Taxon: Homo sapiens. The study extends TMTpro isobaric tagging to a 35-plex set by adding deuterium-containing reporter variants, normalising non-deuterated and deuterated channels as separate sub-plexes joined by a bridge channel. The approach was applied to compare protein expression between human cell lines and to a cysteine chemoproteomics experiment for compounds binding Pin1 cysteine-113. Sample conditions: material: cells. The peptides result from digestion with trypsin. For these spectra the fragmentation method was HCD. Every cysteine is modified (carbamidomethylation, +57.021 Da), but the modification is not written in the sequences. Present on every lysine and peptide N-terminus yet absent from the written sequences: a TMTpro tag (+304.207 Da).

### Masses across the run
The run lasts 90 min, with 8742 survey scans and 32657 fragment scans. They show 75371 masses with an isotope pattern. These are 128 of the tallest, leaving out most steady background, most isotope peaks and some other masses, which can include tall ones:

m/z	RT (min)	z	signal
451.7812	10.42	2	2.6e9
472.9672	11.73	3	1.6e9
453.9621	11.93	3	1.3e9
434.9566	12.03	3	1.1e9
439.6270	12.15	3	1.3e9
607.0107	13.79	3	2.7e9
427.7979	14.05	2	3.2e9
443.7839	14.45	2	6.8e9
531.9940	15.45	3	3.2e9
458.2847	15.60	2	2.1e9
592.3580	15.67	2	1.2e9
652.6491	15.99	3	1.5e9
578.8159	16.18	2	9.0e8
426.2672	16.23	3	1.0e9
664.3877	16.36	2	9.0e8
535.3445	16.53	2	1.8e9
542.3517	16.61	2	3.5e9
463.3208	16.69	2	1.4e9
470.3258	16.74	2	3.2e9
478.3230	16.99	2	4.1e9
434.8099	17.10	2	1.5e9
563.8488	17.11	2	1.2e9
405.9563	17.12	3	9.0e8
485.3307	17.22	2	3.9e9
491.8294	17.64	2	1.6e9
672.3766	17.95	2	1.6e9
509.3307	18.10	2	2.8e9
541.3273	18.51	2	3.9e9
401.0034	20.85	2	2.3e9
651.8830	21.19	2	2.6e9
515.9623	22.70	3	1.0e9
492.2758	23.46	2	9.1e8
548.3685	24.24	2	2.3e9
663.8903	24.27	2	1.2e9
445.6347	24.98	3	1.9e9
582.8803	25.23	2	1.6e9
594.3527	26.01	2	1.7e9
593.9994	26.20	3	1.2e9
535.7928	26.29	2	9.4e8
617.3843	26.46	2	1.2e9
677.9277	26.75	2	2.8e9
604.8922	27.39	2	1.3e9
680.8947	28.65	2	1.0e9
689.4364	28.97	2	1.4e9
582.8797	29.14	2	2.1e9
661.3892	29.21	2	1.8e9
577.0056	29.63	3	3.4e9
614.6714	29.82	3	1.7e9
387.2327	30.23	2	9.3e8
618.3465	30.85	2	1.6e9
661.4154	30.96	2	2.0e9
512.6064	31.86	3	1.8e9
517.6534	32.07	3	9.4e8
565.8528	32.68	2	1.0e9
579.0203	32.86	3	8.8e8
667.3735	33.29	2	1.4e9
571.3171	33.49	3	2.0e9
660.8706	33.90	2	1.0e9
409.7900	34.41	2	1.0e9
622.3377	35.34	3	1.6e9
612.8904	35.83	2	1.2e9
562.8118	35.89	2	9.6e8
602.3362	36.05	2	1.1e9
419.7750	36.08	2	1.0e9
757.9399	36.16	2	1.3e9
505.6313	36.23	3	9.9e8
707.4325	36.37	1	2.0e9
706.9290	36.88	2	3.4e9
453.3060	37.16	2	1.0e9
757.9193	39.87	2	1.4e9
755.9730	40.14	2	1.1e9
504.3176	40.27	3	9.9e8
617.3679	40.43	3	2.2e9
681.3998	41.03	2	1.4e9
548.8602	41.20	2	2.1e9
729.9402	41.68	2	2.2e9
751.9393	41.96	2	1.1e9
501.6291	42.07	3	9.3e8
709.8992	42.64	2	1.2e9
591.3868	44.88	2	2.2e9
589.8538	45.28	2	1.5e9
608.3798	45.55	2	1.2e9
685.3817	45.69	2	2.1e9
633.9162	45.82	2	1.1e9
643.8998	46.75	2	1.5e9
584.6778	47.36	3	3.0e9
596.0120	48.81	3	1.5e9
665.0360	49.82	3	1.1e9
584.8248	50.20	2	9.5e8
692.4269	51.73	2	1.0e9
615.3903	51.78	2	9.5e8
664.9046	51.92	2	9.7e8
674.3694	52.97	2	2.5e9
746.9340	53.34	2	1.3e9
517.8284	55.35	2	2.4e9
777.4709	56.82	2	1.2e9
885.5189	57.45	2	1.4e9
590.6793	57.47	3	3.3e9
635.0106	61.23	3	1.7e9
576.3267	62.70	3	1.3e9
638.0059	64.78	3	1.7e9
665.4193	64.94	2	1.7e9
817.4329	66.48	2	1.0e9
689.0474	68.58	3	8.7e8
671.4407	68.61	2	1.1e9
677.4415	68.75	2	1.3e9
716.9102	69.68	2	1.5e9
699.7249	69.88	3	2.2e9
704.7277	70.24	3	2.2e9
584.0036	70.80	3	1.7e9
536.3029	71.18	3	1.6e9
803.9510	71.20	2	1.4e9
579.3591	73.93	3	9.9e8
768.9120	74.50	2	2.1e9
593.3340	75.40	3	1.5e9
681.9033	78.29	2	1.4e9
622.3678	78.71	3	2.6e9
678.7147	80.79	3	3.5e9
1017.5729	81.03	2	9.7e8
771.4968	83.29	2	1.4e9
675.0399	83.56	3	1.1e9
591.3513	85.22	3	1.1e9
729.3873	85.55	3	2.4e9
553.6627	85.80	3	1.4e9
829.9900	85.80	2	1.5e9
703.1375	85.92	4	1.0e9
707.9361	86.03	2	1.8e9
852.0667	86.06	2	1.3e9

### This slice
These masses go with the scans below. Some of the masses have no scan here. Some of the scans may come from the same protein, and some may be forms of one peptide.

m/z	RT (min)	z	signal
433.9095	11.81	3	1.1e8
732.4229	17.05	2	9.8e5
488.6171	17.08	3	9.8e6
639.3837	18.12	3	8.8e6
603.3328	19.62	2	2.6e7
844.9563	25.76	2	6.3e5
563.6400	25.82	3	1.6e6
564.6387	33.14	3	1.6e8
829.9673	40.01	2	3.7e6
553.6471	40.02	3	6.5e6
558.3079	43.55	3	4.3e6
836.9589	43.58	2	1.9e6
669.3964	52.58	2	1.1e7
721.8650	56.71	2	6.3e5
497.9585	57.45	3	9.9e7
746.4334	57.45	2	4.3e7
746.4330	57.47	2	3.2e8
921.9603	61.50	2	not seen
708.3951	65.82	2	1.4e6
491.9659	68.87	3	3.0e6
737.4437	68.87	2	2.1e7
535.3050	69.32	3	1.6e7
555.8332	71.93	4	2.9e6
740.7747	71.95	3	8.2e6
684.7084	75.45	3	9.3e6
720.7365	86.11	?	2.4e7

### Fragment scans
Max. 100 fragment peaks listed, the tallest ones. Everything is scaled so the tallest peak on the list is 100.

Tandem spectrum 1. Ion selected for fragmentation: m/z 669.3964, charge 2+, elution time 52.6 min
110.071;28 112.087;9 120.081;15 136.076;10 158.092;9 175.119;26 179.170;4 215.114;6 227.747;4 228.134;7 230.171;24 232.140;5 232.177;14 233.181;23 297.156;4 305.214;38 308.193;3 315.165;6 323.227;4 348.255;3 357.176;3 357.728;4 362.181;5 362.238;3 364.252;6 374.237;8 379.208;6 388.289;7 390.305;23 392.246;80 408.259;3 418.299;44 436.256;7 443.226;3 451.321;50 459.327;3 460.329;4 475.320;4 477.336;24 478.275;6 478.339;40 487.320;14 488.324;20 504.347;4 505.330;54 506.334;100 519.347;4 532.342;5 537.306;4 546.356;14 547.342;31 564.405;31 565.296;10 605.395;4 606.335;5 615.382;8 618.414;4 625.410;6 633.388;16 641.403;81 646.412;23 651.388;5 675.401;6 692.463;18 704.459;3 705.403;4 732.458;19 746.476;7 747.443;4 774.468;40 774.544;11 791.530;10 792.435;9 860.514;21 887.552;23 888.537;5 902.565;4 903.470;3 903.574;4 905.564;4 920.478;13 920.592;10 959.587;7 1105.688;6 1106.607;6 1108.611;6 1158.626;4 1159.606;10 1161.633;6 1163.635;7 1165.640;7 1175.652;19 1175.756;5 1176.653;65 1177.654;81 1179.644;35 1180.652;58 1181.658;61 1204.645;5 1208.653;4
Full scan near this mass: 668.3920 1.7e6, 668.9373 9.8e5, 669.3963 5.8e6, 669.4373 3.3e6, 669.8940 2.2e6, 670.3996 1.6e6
Assignments: immonium R-NH3 (112.087); immonium F (120.081); y1-NH3 (158.092); y1 (175.119); y2-NH3 (215.114); y2 (232.140); whole tag (305.214); y3-NH3 (362.181); y3 (379.208); a1 (390.305); b1 (418.299); y4 (478.275); b2 (546.356); a3 (605.395); y5 (606.335); b3-H2O (615.382); b3 (633.388); a4 (704.459); y6 (705.403); b4 (732.458); y7 (792.435); b5 (860.514); y8-NH3 (903.470); b6 (959.587)
Candidate peptides:
1. LQSVQVFGR (0.99)
From: Small ribosomal subunit protein uS9 (RPS16, P62249)

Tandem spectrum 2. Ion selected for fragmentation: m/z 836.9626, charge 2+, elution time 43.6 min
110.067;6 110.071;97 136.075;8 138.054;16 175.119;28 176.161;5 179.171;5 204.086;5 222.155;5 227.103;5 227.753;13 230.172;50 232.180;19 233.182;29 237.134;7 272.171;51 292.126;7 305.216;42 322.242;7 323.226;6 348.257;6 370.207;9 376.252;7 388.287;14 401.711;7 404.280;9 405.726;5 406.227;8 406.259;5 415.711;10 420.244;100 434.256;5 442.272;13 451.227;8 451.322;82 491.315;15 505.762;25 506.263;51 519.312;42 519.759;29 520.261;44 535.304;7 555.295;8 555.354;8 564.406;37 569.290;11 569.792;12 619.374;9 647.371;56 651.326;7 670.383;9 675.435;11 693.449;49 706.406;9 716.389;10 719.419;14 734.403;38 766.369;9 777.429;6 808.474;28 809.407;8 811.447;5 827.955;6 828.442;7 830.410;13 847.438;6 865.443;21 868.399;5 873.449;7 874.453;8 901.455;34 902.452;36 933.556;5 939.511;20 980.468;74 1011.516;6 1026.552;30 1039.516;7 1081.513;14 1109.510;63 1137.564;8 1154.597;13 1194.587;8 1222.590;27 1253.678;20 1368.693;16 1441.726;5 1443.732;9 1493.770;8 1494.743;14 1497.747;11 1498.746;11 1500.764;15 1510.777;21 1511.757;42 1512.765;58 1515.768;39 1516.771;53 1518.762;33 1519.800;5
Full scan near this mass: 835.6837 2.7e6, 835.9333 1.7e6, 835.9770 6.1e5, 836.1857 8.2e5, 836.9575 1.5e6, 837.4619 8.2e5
Assignments: whole tag (305.216); b1 (420.244); y1 (451.322); a2 (491.315); b2 (519.312); y2 (564.406); y7-NH3++ (569.290); y7-NH3++ isotope (569.792); a3 (619.374); b3 (647.371); y3-H2O (675.435); y3 (693.449); a4 (706.406); b4-H2O (716.389); b4 (734.403); y4 (808.474); precursor-H2O++ (827.955); precursor-NH3++ (828.442); b5-H2O (847.438); b5 (865.443); y5 (939.511); b6 (980.468); y6 (1026.552); a7 (1081.513); b7 (1109.510); y7 (1154.597); b8 (1222.590); y8 (1253.678)
Candidate peptides:
1. DVQSMDELK (0.90)
From: Transcription elongation factor SPT6 (SUPT6H, Q7KZ85)

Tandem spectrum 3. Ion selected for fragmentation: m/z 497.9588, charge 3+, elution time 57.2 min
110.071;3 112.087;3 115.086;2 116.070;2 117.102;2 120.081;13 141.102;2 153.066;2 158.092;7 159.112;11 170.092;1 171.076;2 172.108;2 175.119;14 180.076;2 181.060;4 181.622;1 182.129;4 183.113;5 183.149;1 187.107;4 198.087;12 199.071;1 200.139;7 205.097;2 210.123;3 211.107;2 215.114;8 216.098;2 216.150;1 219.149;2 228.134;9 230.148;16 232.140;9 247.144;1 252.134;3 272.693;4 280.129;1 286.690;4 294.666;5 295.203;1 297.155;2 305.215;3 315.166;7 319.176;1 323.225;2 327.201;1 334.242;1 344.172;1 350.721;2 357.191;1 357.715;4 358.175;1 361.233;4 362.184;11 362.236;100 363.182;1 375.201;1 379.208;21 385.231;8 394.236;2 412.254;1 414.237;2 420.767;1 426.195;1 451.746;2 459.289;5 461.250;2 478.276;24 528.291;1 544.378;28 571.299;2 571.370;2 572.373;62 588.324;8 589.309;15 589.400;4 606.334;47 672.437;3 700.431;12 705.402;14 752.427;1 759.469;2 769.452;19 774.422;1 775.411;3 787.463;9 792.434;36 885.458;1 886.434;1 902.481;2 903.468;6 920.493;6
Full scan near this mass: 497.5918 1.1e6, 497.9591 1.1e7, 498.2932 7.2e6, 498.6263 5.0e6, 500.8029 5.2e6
Relative to scan 1, the neutral mass is about 154.08 Da heavier. Recurring here: scan 1's y1, y2, y3, y4, y5, y6 and y7. Shifted by that mass: scan 1's b1 to 572.373 (b3 here), b2 to 700.431 (b4 here), b3 to 787.463 (b5 here).
Assignments: immonium R-NH3 (112.087); immonium F (120.081); y1-NH3 (158.092); SV-CO internal (159.112); y1 (175.119); SV internal (187.107); QS-H2O internal (198.087); VQ-CO internal (200.139); FG internal (205.097); y2-NH3 (215.114); QS internal (216.098); VF-CO internal (219.149); VQ internal (228.134); y2 (232.140); VF internal (247.144); QSV-H2O internal (297.155); whole tag (305.215); QSV internal (315.166); VQV internal (327.201); a1 (334.242); y3-NH3 (362.184); b1 (362.236); QVF internal (375.201); y3 (379.208); SVQV internal (414.237); y8-H2O++ (451.746); b2 (459.289); y4-NH3 (461.250); y4 (478.276); a3 (544.378); b3 (572.373); y5-NH3 (589.309); y5 (606.334); a4 (672.437); b4 (700.431); y6 (705.402); a5 (759.469); b5-H2O (769.452); y7-H2O (774.422); y7-NH3 (775.411); b5 (787.463); y7 (792.434); y8-H2O (902.481); y8-NH3 (903.468); y8 (920.493)
Candidate peptides:
1. GPLQSVQVFGR (0.99)
From: Small ribosomal subunit protein uS9 (RPS16, P62249)

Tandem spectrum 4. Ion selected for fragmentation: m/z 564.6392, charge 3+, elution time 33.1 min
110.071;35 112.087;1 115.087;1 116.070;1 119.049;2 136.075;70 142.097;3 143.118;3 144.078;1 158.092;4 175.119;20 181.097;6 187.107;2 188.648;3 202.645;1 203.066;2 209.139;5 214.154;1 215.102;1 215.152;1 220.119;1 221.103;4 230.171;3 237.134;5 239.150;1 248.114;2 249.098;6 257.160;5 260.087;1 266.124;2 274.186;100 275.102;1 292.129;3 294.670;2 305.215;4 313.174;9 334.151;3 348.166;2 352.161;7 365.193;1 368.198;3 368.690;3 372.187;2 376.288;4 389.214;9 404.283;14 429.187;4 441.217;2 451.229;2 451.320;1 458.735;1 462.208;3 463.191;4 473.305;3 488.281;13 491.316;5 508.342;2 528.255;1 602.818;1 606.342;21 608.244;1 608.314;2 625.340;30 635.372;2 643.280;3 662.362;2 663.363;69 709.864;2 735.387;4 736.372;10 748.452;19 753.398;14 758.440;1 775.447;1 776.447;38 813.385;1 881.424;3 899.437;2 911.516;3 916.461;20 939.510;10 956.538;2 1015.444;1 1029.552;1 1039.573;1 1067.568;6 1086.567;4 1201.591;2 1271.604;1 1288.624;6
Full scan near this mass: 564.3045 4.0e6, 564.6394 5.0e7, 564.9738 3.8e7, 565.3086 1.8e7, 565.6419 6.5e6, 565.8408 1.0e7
Assignments: immonium H (110.071); immonium R-NH3 (112.087); immonium Y (136.075); y1-NH3 (158.092); y1 (175.119); VD-CO internal (187.107); SD internal (203.066); HV-CO internal (209.139); VD internal (215.102); HV internal (237.134); y2-NH3 (257.160); SDG internal (260.087); QH internal (266.124); y2 (274.186); YQ internal (292.129); whole tag (305.215); y5++ (313.174); HVD internal (352.161); QHV internal (365.193); y6-H2O++ (368.198); y6-NH3++ (368.690); y3-NH3 (372.187); a1 (376.288); y3 (389.214); b1 (404.283); YQH internal (429.187); HVDV internal (451.229); y7++ (458.735); b2-H2O (473.305); y4 (488.281); b2 (491.316); YQHV internal (528.255); b8++ (602.818); b3 (606.342); y5-NH3 (608.314); y5 (625.340); a4 (635.372); b4 (663.363); b10++ (709.864); y6-H2O (735.387); y6-NH3 (736.372); a5 (748.452); y6 (753.398); b5-H2O (758.440); b5 (776.447); y7-NH3 (899.437); a6 (911.516); y7 (916.461); b6 (939.510); y8 (1029.552); a7 (1039.573); b7 (1067.568); y9 (1086.567); y10 (1201.591); y11-NH3 (1271.604); y11 (1288.624)
Candidate peptides:
1. VSDGIYQHVDVR (0.99)
From: Transcription elongation factor SPT6 (SUPT6H, Q7KZ85)

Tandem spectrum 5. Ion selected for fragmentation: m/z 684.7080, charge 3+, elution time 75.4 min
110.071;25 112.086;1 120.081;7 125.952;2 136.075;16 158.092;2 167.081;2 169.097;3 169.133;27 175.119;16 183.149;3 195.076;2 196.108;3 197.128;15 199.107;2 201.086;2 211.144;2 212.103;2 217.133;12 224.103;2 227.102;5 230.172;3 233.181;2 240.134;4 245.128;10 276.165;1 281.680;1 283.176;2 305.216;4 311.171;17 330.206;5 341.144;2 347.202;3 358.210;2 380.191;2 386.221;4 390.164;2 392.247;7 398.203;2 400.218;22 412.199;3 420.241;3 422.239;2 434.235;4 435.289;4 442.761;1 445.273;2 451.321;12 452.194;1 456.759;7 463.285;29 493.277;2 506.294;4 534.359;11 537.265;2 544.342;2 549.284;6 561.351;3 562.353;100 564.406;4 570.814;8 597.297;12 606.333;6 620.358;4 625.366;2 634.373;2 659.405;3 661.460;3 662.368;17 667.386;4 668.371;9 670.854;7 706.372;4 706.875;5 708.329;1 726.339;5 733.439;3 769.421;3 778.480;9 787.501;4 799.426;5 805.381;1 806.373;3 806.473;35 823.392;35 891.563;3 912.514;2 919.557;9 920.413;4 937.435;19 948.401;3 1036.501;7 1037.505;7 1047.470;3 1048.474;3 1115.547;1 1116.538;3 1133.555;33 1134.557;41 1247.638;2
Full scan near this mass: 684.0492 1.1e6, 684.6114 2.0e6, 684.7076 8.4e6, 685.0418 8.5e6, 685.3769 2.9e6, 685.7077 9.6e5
Assignments: immonium R-NH3 (112.086); immonium F (120.081); immonium Y (136.075); y1-NH3 (158.092); VP-CO internal (169.133); y1 (175.119); LP-CO internal (183.149); VP internal (197.128); PE-CO internal (199.107); LP internal (211.144); NP internal (212.103); PF-CO internal (217.133); PE internal (227.102); PF internal (245.128); y2 (276.165); whole tag (305.216); PVN internal (311.171); NPE internal (341.144); y3 (347.202); PFL internal (358.210); PEY internal (390.164); b1 (392.247); y7++ (412.199); y4 (434.235); a2 (435.289); b2-H2O (445.273); b2 (463.285); a3 (534.359); PVNPE internal (537.265); b3-H2O (544.342); b3 (562.353); y5 (597.297); b4 (659.405); PFLPVN internal (668.371); y6-H2O (708.329); y6 (726.339); a5 (778.480); y7-H2O (805.381); y7-NH3 (806.373); b5 (806.473); y7 (823.392); a6 (891.563); b6 (919.557); y8-NH3 (920.413); y8 (937.435); y9 (1036.501); y9 isotope (1037.505); y10-H2O (1115.547); y10-NH3 (1116.538); y10 (1133.555); y10 isotope (1134.557)
Candidate peptides:
1. SAVPFLPVNPEYSATR (0.99)
From: ARF GTPase-activating protein GIT1 (GIT1, Q9Y2X7)

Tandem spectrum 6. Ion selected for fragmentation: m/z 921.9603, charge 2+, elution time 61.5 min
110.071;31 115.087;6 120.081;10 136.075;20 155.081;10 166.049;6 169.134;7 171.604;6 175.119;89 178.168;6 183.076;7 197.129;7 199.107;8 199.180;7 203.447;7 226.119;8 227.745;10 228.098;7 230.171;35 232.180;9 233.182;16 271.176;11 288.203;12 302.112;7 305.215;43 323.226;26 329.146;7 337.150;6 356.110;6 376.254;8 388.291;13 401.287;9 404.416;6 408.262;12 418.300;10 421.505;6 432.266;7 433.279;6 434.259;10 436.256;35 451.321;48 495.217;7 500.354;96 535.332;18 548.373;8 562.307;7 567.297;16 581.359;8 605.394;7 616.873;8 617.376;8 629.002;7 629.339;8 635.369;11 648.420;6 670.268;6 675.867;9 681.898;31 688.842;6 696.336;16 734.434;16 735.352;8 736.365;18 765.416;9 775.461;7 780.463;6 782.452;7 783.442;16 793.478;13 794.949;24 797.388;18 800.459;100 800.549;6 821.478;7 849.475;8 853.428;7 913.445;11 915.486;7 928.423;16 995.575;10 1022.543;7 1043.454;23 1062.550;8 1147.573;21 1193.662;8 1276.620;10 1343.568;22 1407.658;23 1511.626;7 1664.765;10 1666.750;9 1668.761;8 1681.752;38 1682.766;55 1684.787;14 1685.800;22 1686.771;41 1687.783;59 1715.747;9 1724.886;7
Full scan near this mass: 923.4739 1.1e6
Assignments: y1 (175.119); y2-NH3 (271.176); y2 (288.203); whole tag (305.215); y3 (401.287); a1 (408.262); b1 (436.256); y4 (500.354); b2 (567.297); b3 (696.336); y7-H2O (782.452); y7-NH3 (783.442); b4 (797.388); y7 (800.459); precursor-NH3++ (913.445); y8 (915.486); b5 (928.423); b6 (1043.454); y10 (1147.573); y11 (1276.620); b9 (1343.568); y12 (1407.658)
Candidate peptides:
1. MMETMDQGDVIIR (0.99)
From: Transcription elongation factor SPT6 (SUPT6H, Q7KZ85)

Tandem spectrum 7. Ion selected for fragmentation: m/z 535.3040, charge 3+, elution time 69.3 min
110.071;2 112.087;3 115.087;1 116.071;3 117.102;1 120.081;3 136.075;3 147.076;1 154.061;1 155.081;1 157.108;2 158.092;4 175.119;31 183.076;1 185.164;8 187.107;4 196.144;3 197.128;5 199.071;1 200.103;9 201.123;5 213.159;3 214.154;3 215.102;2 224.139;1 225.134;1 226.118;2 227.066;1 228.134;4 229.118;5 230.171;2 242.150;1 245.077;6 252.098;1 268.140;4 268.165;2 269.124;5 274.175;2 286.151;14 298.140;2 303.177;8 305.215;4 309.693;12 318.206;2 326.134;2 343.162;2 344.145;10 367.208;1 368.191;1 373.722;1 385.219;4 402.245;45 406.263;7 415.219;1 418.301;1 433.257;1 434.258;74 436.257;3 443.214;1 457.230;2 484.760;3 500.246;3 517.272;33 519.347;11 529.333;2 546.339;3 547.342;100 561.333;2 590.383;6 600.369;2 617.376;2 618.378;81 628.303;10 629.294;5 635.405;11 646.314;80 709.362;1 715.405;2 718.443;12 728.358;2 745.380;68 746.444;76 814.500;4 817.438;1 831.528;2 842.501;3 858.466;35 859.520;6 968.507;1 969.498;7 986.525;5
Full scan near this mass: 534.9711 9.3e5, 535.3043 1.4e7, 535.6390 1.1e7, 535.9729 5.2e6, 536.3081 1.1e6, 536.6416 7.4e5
Assignments: immonium R-NH3 (112.087); y1-H2O (157.108); y1-NH3 (158.092); y1 (175.119); LV-CO internal (185.164); DV-CO internal (187.107); AQ internal (200.103); VE-CO internal (201.123); LV internal (213.159); QL-CO internal (214.154); DV internal (215.102); ED-H2O internal (227.066); VQ internal (228.134); VE internal (229.118); QL internal (242.150); ED internal (245.077); y2-NH3 (286.151); y2 (303.177); whole tag (305.215); VED-H2O internal (326.134); DVQ internal (343.162); VED internal (344.145); y3-NH3 (385.219); y3 (402.245); a1 (406.263); b1 (434.258); VEDV internal (443.214); LVED internal (457.230); y8-H2O++ (484.760); y4-NH3 (500.246); y4 (517.272); a2 (519.347); b2-H2O (529.333); b2 (547.342); a3 (590.383); b3-H2O (600.369); b3 (618.378); y5-H2O (628.303); y5-NH3 (629.294); y5 (646.314); a4 (718.443); y6-NH3 (728.358); y6 (745.380); b4 (746.444); a5 (831.528); b5-NH3 (842.501); y7 (858.466); b5 (859.520); y8-H2O (968.507); y8-NH3 (969.498); y8 (986.525)
Candidate peptides:
1. EIAQLVEDVQR (0.99)
From: Homeobox protein cut-like 1 (CUX1, P39880)

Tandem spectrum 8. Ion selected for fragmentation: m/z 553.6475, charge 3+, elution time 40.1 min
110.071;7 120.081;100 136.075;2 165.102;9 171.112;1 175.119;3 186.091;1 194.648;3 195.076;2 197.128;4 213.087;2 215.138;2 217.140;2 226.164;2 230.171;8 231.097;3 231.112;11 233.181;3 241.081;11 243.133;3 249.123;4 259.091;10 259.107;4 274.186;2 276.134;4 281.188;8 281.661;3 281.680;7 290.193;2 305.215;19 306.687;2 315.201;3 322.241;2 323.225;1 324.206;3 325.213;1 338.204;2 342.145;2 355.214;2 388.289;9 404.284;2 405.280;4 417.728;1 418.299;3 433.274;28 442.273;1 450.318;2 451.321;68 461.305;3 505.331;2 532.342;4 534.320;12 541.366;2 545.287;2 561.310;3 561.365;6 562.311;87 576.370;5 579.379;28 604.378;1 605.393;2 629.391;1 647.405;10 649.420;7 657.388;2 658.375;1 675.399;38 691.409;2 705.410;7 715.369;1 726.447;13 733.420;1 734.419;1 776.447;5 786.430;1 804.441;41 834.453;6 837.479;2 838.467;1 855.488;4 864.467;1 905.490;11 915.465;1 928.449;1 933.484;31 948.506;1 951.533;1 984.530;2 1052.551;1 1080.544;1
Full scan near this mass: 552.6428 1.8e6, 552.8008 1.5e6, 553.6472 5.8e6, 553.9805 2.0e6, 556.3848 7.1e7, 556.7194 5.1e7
Assignments: immonium F (120.081); EI-CO internal (215.138); y1++ (226.164); EE-CO internal (231.097); EE-H2O internal (241.081); EI internal (243.133); EE internal (259.091); FQ internal (276.134); y2-NH3++ (281.680); y2++ (290.193); whole tag (305.215); y3-NH3++ (355.214); a1 (405.280); b1 (433.274); y1 (451.321); a2 (534.320); b2-NH3 (545.287); y2-H2O (561.365); b2 (562.311); y2 (579.379); a3 (647.405); b3-H2O (657.388); b3-NH3 (658.375); b3 (675.399); y3 (726.447); a4 (776.447); b4-H2O (786.430); b4 (804.441); y4-H2O (837.479); y4-NH3 (838.467); y4 (855.488); a5 (905.490); b5 (933.484); y5 (984.530); a6 (1052.551); b6 (1080.544)
Candidate peptides:
1. QEIEEFQK (0.99)
From: Zinc finger-containing ubiquitin peptidase 1 (ZUP1, Q96AP4)

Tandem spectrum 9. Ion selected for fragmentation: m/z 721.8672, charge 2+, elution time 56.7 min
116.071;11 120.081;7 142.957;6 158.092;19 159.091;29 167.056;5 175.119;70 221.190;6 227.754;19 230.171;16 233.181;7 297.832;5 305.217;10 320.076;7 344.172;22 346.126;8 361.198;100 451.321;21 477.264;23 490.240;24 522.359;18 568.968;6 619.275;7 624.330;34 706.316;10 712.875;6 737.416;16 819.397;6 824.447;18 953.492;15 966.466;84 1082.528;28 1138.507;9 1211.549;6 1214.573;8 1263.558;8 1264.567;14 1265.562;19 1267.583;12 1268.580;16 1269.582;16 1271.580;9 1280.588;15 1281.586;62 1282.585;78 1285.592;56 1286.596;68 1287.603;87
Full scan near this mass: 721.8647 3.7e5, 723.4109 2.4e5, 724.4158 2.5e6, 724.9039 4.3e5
Assignments: immonium F (120.081); y1-NH3 (158.092); immonium W (159.091); y1 (175.119); y2-NH3 (344.172); SEE internal (346.126); y2 (361.198); b2 (477.264); y3 (490.240); b3 (624.330); y5 (706.316); b4 (737.416); y6 (819.397); b5 (824.447); b6 (953.492); y7 (966.466); b7 (1082.528)
Candidate peptides:
1. GDFLSEEWR (0.99)
From: Histone-lysine N-methyltransferase, H3 lysine-79 specific (DOT1L, Q8TEK3)

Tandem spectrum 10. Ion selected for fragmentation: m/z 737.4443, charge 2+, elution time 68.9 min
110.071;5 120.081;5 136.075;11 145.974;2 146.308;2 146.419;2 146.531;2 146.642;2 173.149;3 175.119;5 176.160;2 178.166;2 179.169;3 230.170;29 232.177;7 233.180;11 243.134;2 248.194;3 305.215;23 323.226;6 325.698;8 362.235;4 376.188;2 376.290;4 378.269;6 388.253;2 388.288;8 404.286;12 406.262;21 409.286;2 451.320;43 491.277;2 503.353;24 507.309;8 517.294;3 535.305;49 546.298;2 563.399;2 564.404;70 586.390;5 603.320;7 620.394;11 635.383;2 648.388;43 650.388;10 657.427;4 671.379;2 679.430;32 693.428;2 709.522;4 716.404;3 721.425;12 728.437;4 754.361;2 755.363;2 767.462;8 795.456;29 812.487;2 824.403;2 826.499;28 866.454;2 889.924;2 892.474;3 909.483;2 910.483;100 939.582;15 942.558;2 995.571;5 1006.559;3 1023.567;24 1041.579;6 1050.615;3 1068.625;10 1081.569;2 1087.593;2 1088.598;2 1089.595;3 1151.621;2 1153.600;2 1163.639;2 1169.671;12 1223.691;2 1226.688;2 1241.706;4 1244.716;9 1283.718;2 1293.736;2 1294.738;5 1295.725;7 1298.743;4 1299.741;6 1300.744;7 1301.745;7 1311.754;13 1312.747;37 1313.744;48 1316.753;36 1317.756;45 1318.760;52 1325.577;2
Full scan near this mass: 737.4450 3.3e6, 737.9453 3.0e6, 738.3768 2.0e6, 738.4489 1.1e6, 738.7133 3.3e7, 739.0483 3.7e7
Assignments: immonium F (120.081); EL internal (243.134); whole tag (305.215); LFD internal (376.188); a1 (378.269); b1 (406.262); y1 (451.320); a2 (507.309); b2-H2O (517.294); b2 (535.305); y2 (564.404); a3 (620.394); b3 (648.388); y3 (679.430); precursor-H2O++ (728.437); a4 (767.462); b4 (795.456); y4 (826.499); b5-H2O (892.474); b5 (910.483); y5 (939.582); a6 (995.571); b6 (1023.567); y6-H2O (1050.615); y6 (1068.625)
Candidate peptides:
1. TELFDLK (0.99)
From: Homeobox protein cut-like 1 (CUX1, P39880)

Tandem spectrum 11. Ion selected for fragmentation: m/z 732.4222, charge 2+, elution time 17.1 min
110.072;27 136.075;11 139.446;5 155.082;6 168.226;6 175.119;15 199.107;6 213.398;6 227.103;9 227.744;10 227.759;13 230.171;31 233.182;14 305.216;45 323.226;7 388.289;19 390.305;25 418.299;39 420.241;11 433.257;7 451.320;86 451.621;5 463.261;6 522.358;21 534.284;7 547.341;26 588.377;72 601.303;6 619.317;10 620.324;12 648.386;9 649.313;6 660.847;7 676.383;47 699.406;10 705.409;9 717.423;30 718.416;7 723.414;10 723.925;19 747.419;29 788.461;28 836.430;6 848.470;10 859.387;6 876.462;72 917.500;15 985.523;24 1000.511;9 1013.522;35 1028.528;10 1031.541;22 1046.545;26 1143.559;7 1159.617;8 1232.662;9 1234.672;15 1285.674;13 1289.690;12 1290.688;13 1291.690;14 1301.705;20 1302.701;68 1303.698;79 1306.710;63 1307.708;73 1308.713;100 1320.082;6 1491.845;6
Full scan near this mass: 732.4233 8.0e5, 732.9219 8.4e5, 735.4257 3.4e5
Assignments: immonium H (110.072); whole tag (305.216); a1 (390.305); b1 (418.299); y1 (451.320); b2 (547.341); y2 (588.377); a3 (648.386); b3 (676.383); y3-H2O (699.406); y3 (717.423); precursor-H2O++ (723.414); b4 (747.419); y4 (788.461); a5 (848.470); b5 (876.462); y5 (917.500); a6 (985.523); b6 (1013.522); y6-H2O (1028.528); y6 (1046.545)
Candidate peptides:
1. LEEAEHK (0.99)
From: Homeobox protein cut-like 1 (CUX1, P39880)

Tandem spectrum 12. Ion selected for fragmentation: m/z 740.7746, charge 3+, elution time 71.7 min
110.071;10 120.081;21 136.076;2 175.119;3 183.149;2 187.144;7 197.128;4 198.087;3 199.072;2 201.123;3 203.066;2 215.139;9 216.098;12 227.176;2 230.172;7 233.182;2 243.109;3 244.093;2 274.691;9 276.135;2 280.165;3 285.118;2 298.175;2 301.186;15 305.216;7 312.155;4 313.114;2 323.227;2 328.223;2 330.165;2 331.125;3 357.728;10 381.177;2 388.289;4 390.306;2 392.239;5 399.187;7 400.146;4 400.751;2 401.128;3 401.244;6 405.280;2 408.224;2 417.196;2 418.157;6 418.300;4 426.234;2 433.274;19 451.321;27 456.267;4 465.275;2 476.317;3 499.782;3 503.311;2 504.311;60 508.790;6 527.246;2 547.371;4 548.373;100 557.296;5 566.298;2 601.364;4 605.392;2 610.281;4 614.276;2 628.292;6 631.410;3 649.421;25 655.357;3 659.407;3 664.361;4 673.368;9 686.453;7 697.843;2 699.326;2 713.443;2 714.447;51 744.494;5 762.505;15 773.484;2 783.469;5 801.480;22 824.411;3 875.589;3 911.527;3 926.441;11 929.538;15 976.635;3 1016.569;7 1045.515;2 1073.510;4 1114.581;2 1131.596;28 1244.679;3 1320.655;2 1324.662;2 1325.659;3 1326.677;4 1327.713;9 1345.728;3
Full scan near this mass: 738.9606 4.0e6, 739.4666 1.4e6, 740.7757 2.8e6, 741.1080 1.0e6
Assignments: IT-CO internal (187.144); IT-H2O internal (197.128); SQ-H2O internal (198.087); LS internal (201.123); SD internal (203.066); IT internal (215.139); SQ internal (216.098); IL internal (227.176); y2++ (274.691); PLS-H2O internal (280.165); PLS internal (298.175); whole tag (305.216); DIT-H2O internal (312.155); QSD-H2O internal (313.114); ITI internal (328.223); DIT internal (330.165); QSD internal (331.125); a1 (405.280); SDIT internal (417.196); SQSD internal (418.157); PLSQ internal (426.234); b1 (433.274); y1 (451.321); a2 (476.317); b2 (504.311); y2 (548.373); b3 (601.364); PLSQSD internal (628.292); y3-H2O (631.410); y3 (649.421); a4 (686.453); b4 (714.447); y4-H2O (744.494); y4 (762.505); a5 (773.484); b5-H2O (783.469); b5 (801.480); y5 (875.589); b6-H2O (911.527); b6 (929.538); y6 (976.635); b7 (1016.569); b8-NH3 (1114.581); b8 (1131.596); b9 (1244.679); b10-H2O (1327.713); b10 (1345.728)
Candidate peptides:
1. QAPLSQSDITILTPK (0.99)
From: Homeobox protein cut-like 1 (CUX1, P39880)

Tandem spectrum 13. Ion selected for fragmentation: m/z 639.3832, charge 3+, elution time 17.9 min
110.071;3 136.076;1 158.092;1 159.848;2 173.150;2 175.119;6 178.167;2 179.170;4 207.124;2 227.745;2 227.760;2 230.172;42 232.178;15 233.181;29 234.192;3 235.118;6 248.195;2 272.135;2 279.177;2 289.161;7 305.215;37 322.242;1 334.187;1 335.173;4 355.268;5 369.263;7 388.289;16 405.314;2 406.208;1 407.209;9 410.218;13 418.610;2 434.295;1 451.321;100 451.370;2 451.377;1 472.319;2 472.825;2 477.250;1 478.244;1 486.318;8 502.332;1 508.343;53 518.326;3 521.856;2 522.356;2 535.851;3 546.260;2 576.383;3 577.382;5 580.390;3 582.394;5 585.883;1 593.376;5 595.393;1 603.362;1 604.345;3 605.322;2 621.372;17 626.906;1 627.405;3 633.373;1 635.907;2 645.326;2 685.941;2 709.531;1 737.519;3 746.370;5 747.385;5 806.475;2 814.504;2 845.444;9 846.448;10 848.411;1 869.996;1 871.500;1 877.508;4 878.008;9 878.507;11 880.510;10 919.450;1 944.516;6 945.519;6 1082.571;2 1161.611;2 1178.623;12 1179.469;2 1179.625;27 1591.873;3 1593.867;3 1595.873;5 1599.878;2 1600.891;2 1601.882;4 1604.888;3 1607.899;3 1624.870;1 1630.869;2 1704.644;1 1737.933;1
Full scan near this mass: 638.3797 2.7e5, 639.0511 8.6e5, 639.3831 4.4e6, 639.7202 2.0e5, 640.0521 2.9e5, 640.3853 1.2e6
Assignments: immonium H (110.071); y1-NH3 (158.092); y1 (175.119); y2-NH3 (272.135); y2 (289.161); whole tag (305.215); b1++ (369.263); b3++ (486.318); b4++ (535.851); y5 (546.260); b5-H2O++ (576.383); b6-H2O++ (626.906); b6-NH3++ (627.405); precursor-NH3+++ (633.373); b6++ (635.907); y6 (645.326); a1 (709.531); b1 (737.519); y7 (746.370); y8 (845.444); y8 isotope (846.448); y9 (944.516); y9 isotope (945.519); y11-NH3 (1161.611); y11 (1178.623); y11 isotope (1179.625)
Candidate peptides:
1. KPHVVTVAGENR selected as M+1 (0.90)
From: Transcription elongation factor SPT6 (SUPT6H, Q7KZ85)

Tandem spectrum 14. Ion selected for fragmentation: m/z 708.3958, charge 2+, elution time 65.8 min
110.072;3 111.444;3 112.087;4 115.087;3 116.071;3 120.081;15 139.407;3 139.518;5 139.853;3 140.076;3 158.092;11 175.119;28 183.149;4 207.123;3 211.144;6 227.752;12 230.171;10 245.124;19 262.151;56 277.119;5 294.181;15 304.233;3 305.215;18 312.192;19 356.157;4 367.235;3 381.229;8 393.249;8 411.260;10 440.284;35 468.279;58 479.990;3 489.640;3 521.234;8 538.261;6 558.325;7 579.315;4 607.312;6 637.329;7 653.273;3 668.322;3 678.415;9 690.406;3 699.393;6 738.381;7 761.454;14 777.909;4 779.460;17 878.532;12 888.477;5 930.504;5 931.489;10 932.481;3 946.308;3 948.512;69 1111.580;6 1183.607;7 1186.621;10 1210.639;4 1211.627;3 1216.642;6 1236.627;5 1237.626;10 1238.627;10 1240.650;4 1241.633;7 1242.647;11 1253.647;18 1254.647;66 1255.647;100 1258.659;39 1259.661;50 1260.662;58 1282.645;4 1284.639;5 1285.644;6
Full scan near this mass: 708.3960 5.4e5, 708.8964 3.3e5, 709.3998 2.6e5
Assignments: immonium R-NH3 (112.087); immonium F (120.081); y1-NH3 (158.092); y1 (175.119); y2-NH3 (245.124); y2 (262.151); PLT-H2O internal (294.181); whole tag (305.215); PLT internal (312.192); PLTV internal (411.260); a1 (440.284); b1 (468.279); y4-NH3 (521.234); y4 (538.261); PLTVF internal (558.325); y5 (637.329); b3 (678.415); precursor-H2O++ (699.393); y6 (738.381); b4-H2O (761.454); b4 (779.460); b5 (878.532); y8-H2O (930.504); y8-NH3 (931.489); y8 (948.512)
Candidate peptides:
1. YPLTVFESR (0.99)
From: Histone-lysine N-methyltransferase NSD2 (NSD2, O96028)

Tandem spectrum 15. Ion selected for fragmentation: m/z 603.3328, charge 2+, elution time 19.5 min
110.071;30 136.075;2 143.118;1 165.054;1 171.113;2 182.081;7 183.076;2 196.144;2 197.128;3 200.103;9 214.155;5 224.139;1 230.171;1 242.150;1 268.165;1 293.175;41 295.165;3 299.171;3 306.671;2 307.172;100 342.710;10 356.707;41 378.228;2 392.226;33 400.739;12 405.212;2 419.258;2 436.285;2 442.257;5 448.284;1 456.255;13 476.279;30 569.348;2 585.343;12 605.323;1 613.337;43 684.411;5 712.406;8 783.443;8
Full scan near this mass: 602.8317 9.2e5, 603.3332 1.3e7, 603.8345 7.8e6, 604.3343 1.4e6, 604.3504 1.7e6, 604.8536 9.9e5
Assignments: immonium H (110.071); immonium Y (136.075); VA-CO internal (143.118); VA internal (171.113); y1 (182.081); AQ internal (200.103); QI-CO internal (214.155); QI internal (242.150); y2 (295.165); VAQ internal (299.171); b4++ (307.172); b5++ (356.707); b6++ (392.226); y3-H2O (405.212); b2 (419.258); a3 (448.284); b7++ (456.255); b3 (476.279); a4 (585.343); b4 (613.337); a5 (684.411); b5 (712.406); b6 (783.443)
Candidate peptides:
1. GGGHVAQIY (0.99)
From: Small ribosomal subunit protein uS9 (RPS16, P62249)

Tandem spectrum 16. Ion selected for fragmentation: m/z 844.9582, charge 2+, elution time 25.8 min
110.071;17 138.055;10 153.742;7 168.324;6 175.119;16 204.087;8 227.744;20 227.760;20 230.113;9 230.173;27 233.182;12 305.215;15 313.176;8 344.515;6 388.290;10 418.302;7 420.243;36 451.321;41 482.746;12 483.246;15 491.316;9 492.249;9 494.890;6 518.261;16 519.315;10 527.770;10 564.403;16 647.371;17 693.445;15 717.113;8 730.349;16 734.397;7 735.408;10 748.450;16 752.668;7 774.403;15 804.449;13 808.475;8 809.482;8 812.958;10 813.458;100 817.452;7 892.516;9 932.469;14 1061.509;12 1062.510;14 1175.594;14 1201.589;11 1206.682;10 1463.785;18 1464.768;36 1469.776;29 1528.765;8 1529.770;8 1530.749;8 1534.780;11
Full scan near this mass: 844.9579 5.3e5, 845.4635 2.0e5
Against scan 2, this peptide measures about 15.99 Da heavier. Shared peaks include that scan's b1, b2, b3, b4, y1, y2, y3 and y4.
Assignments: whole tag (305.215); b1 (420.243); y1 (451.321); a2 (491.316); b2 (519.315); y2 (564.403); b3 (647.371); y3 (693.445); b4 (734.397); y4 (808.475); precursor-CH4SO++ (812.958); b6-CH4SO (932.469); b7-CH4SO (1061.509); b7-CH4SO isotope (1062.510)
Candidate peptides:
1. DVQSM[Oxidation]DELK (0.99)
From: Transcription elongation factor SPT6 (SUPT6H, Q7KZ85)

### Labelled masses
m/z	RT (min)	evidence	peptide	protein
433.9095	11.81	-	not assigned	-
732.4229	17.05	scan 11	LEEAEHK	CUX1
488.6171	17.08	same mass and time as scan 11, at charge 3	LEEAEHK	CUX1
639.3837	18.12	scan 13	KPHVVTVAGENR selected as M+1	SUPT6H
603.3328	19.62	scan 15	GGGHVAQIY	RPS16
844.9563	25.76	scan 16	DVQSM[Oxidation]DELK	SUPT6H
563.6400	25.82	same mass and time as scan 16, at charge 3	DVQSM[Oxidation]DELK	SUPT6H
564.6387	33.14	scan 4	VSDGIYQHVDVR	SUPT6H
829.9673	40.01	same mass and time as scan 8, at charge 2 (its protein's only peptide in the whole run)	QEIEEFQK	ZUP1 (rests on one peptide)
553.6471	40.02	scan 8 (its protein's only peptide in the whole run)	QEIEEFQK	ZUP1 (rests on one peptide)
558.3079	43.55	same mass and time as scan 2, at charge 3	DVQSMDELK	SUPT6H
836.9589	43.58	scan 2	DVQSMDELK	SUPT6H
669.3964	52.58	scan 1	LQSVQVFGR	RPS16
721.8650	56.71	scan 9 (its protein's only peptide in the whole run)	GDFLSEEWR	DOT1L (rests on one peptide)
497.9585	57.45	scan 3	GPLQSVQVFGR	RPS16
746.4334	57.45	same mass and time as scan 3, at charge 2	GPLQSVQVFGR	RPS16
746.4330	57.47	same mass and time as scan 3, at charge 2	GPLQSVQVFGR	RPS16
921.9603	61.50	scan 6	MMETMDQGDVIIR	SUPT6H
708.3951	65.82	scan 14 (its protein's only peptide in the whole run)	YPLTVFESR	NSD2 (rests on one peptide)
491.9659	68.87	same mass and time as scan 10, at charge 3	TELFDLK	CUX1
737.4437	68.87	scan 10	TELFDLK	CUX1
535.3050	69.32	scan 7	EIAQLVEDVQR	CUX1
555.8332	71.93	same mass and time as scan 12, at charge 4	QAPLSQSDITILTPK	CUX1
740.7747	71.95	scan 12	QAPLSQSDITILTPK	CUX1
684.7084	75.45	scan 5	SAVPFLPVNPEYSATR	GIT1
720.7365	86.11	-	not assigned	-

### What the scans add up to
- Scans 1, 3 and 15: 3 peptides of Small ribosomal subunit protein uS9 (RPS16, P62249). These scans cover residues 5-15 and 74-82 of its 146 residues.
- Scans 2, 4, 6, 13 and 16: 4 peptides of Transcription elongation factor SPT6 (SUPT6H, Q7KZ85). These scans cover residues 453-461, 844-855, 1346-1358 and 1373-1384 of its 1726 residues.
- Scans 7, 10, 11 and 12: 4 peptides of Homeobox protein cut-like 1 (CUX1, P39880). These scans cover residues 190-196, 209-215, 298-308 and 730-744 of its 1505 residues.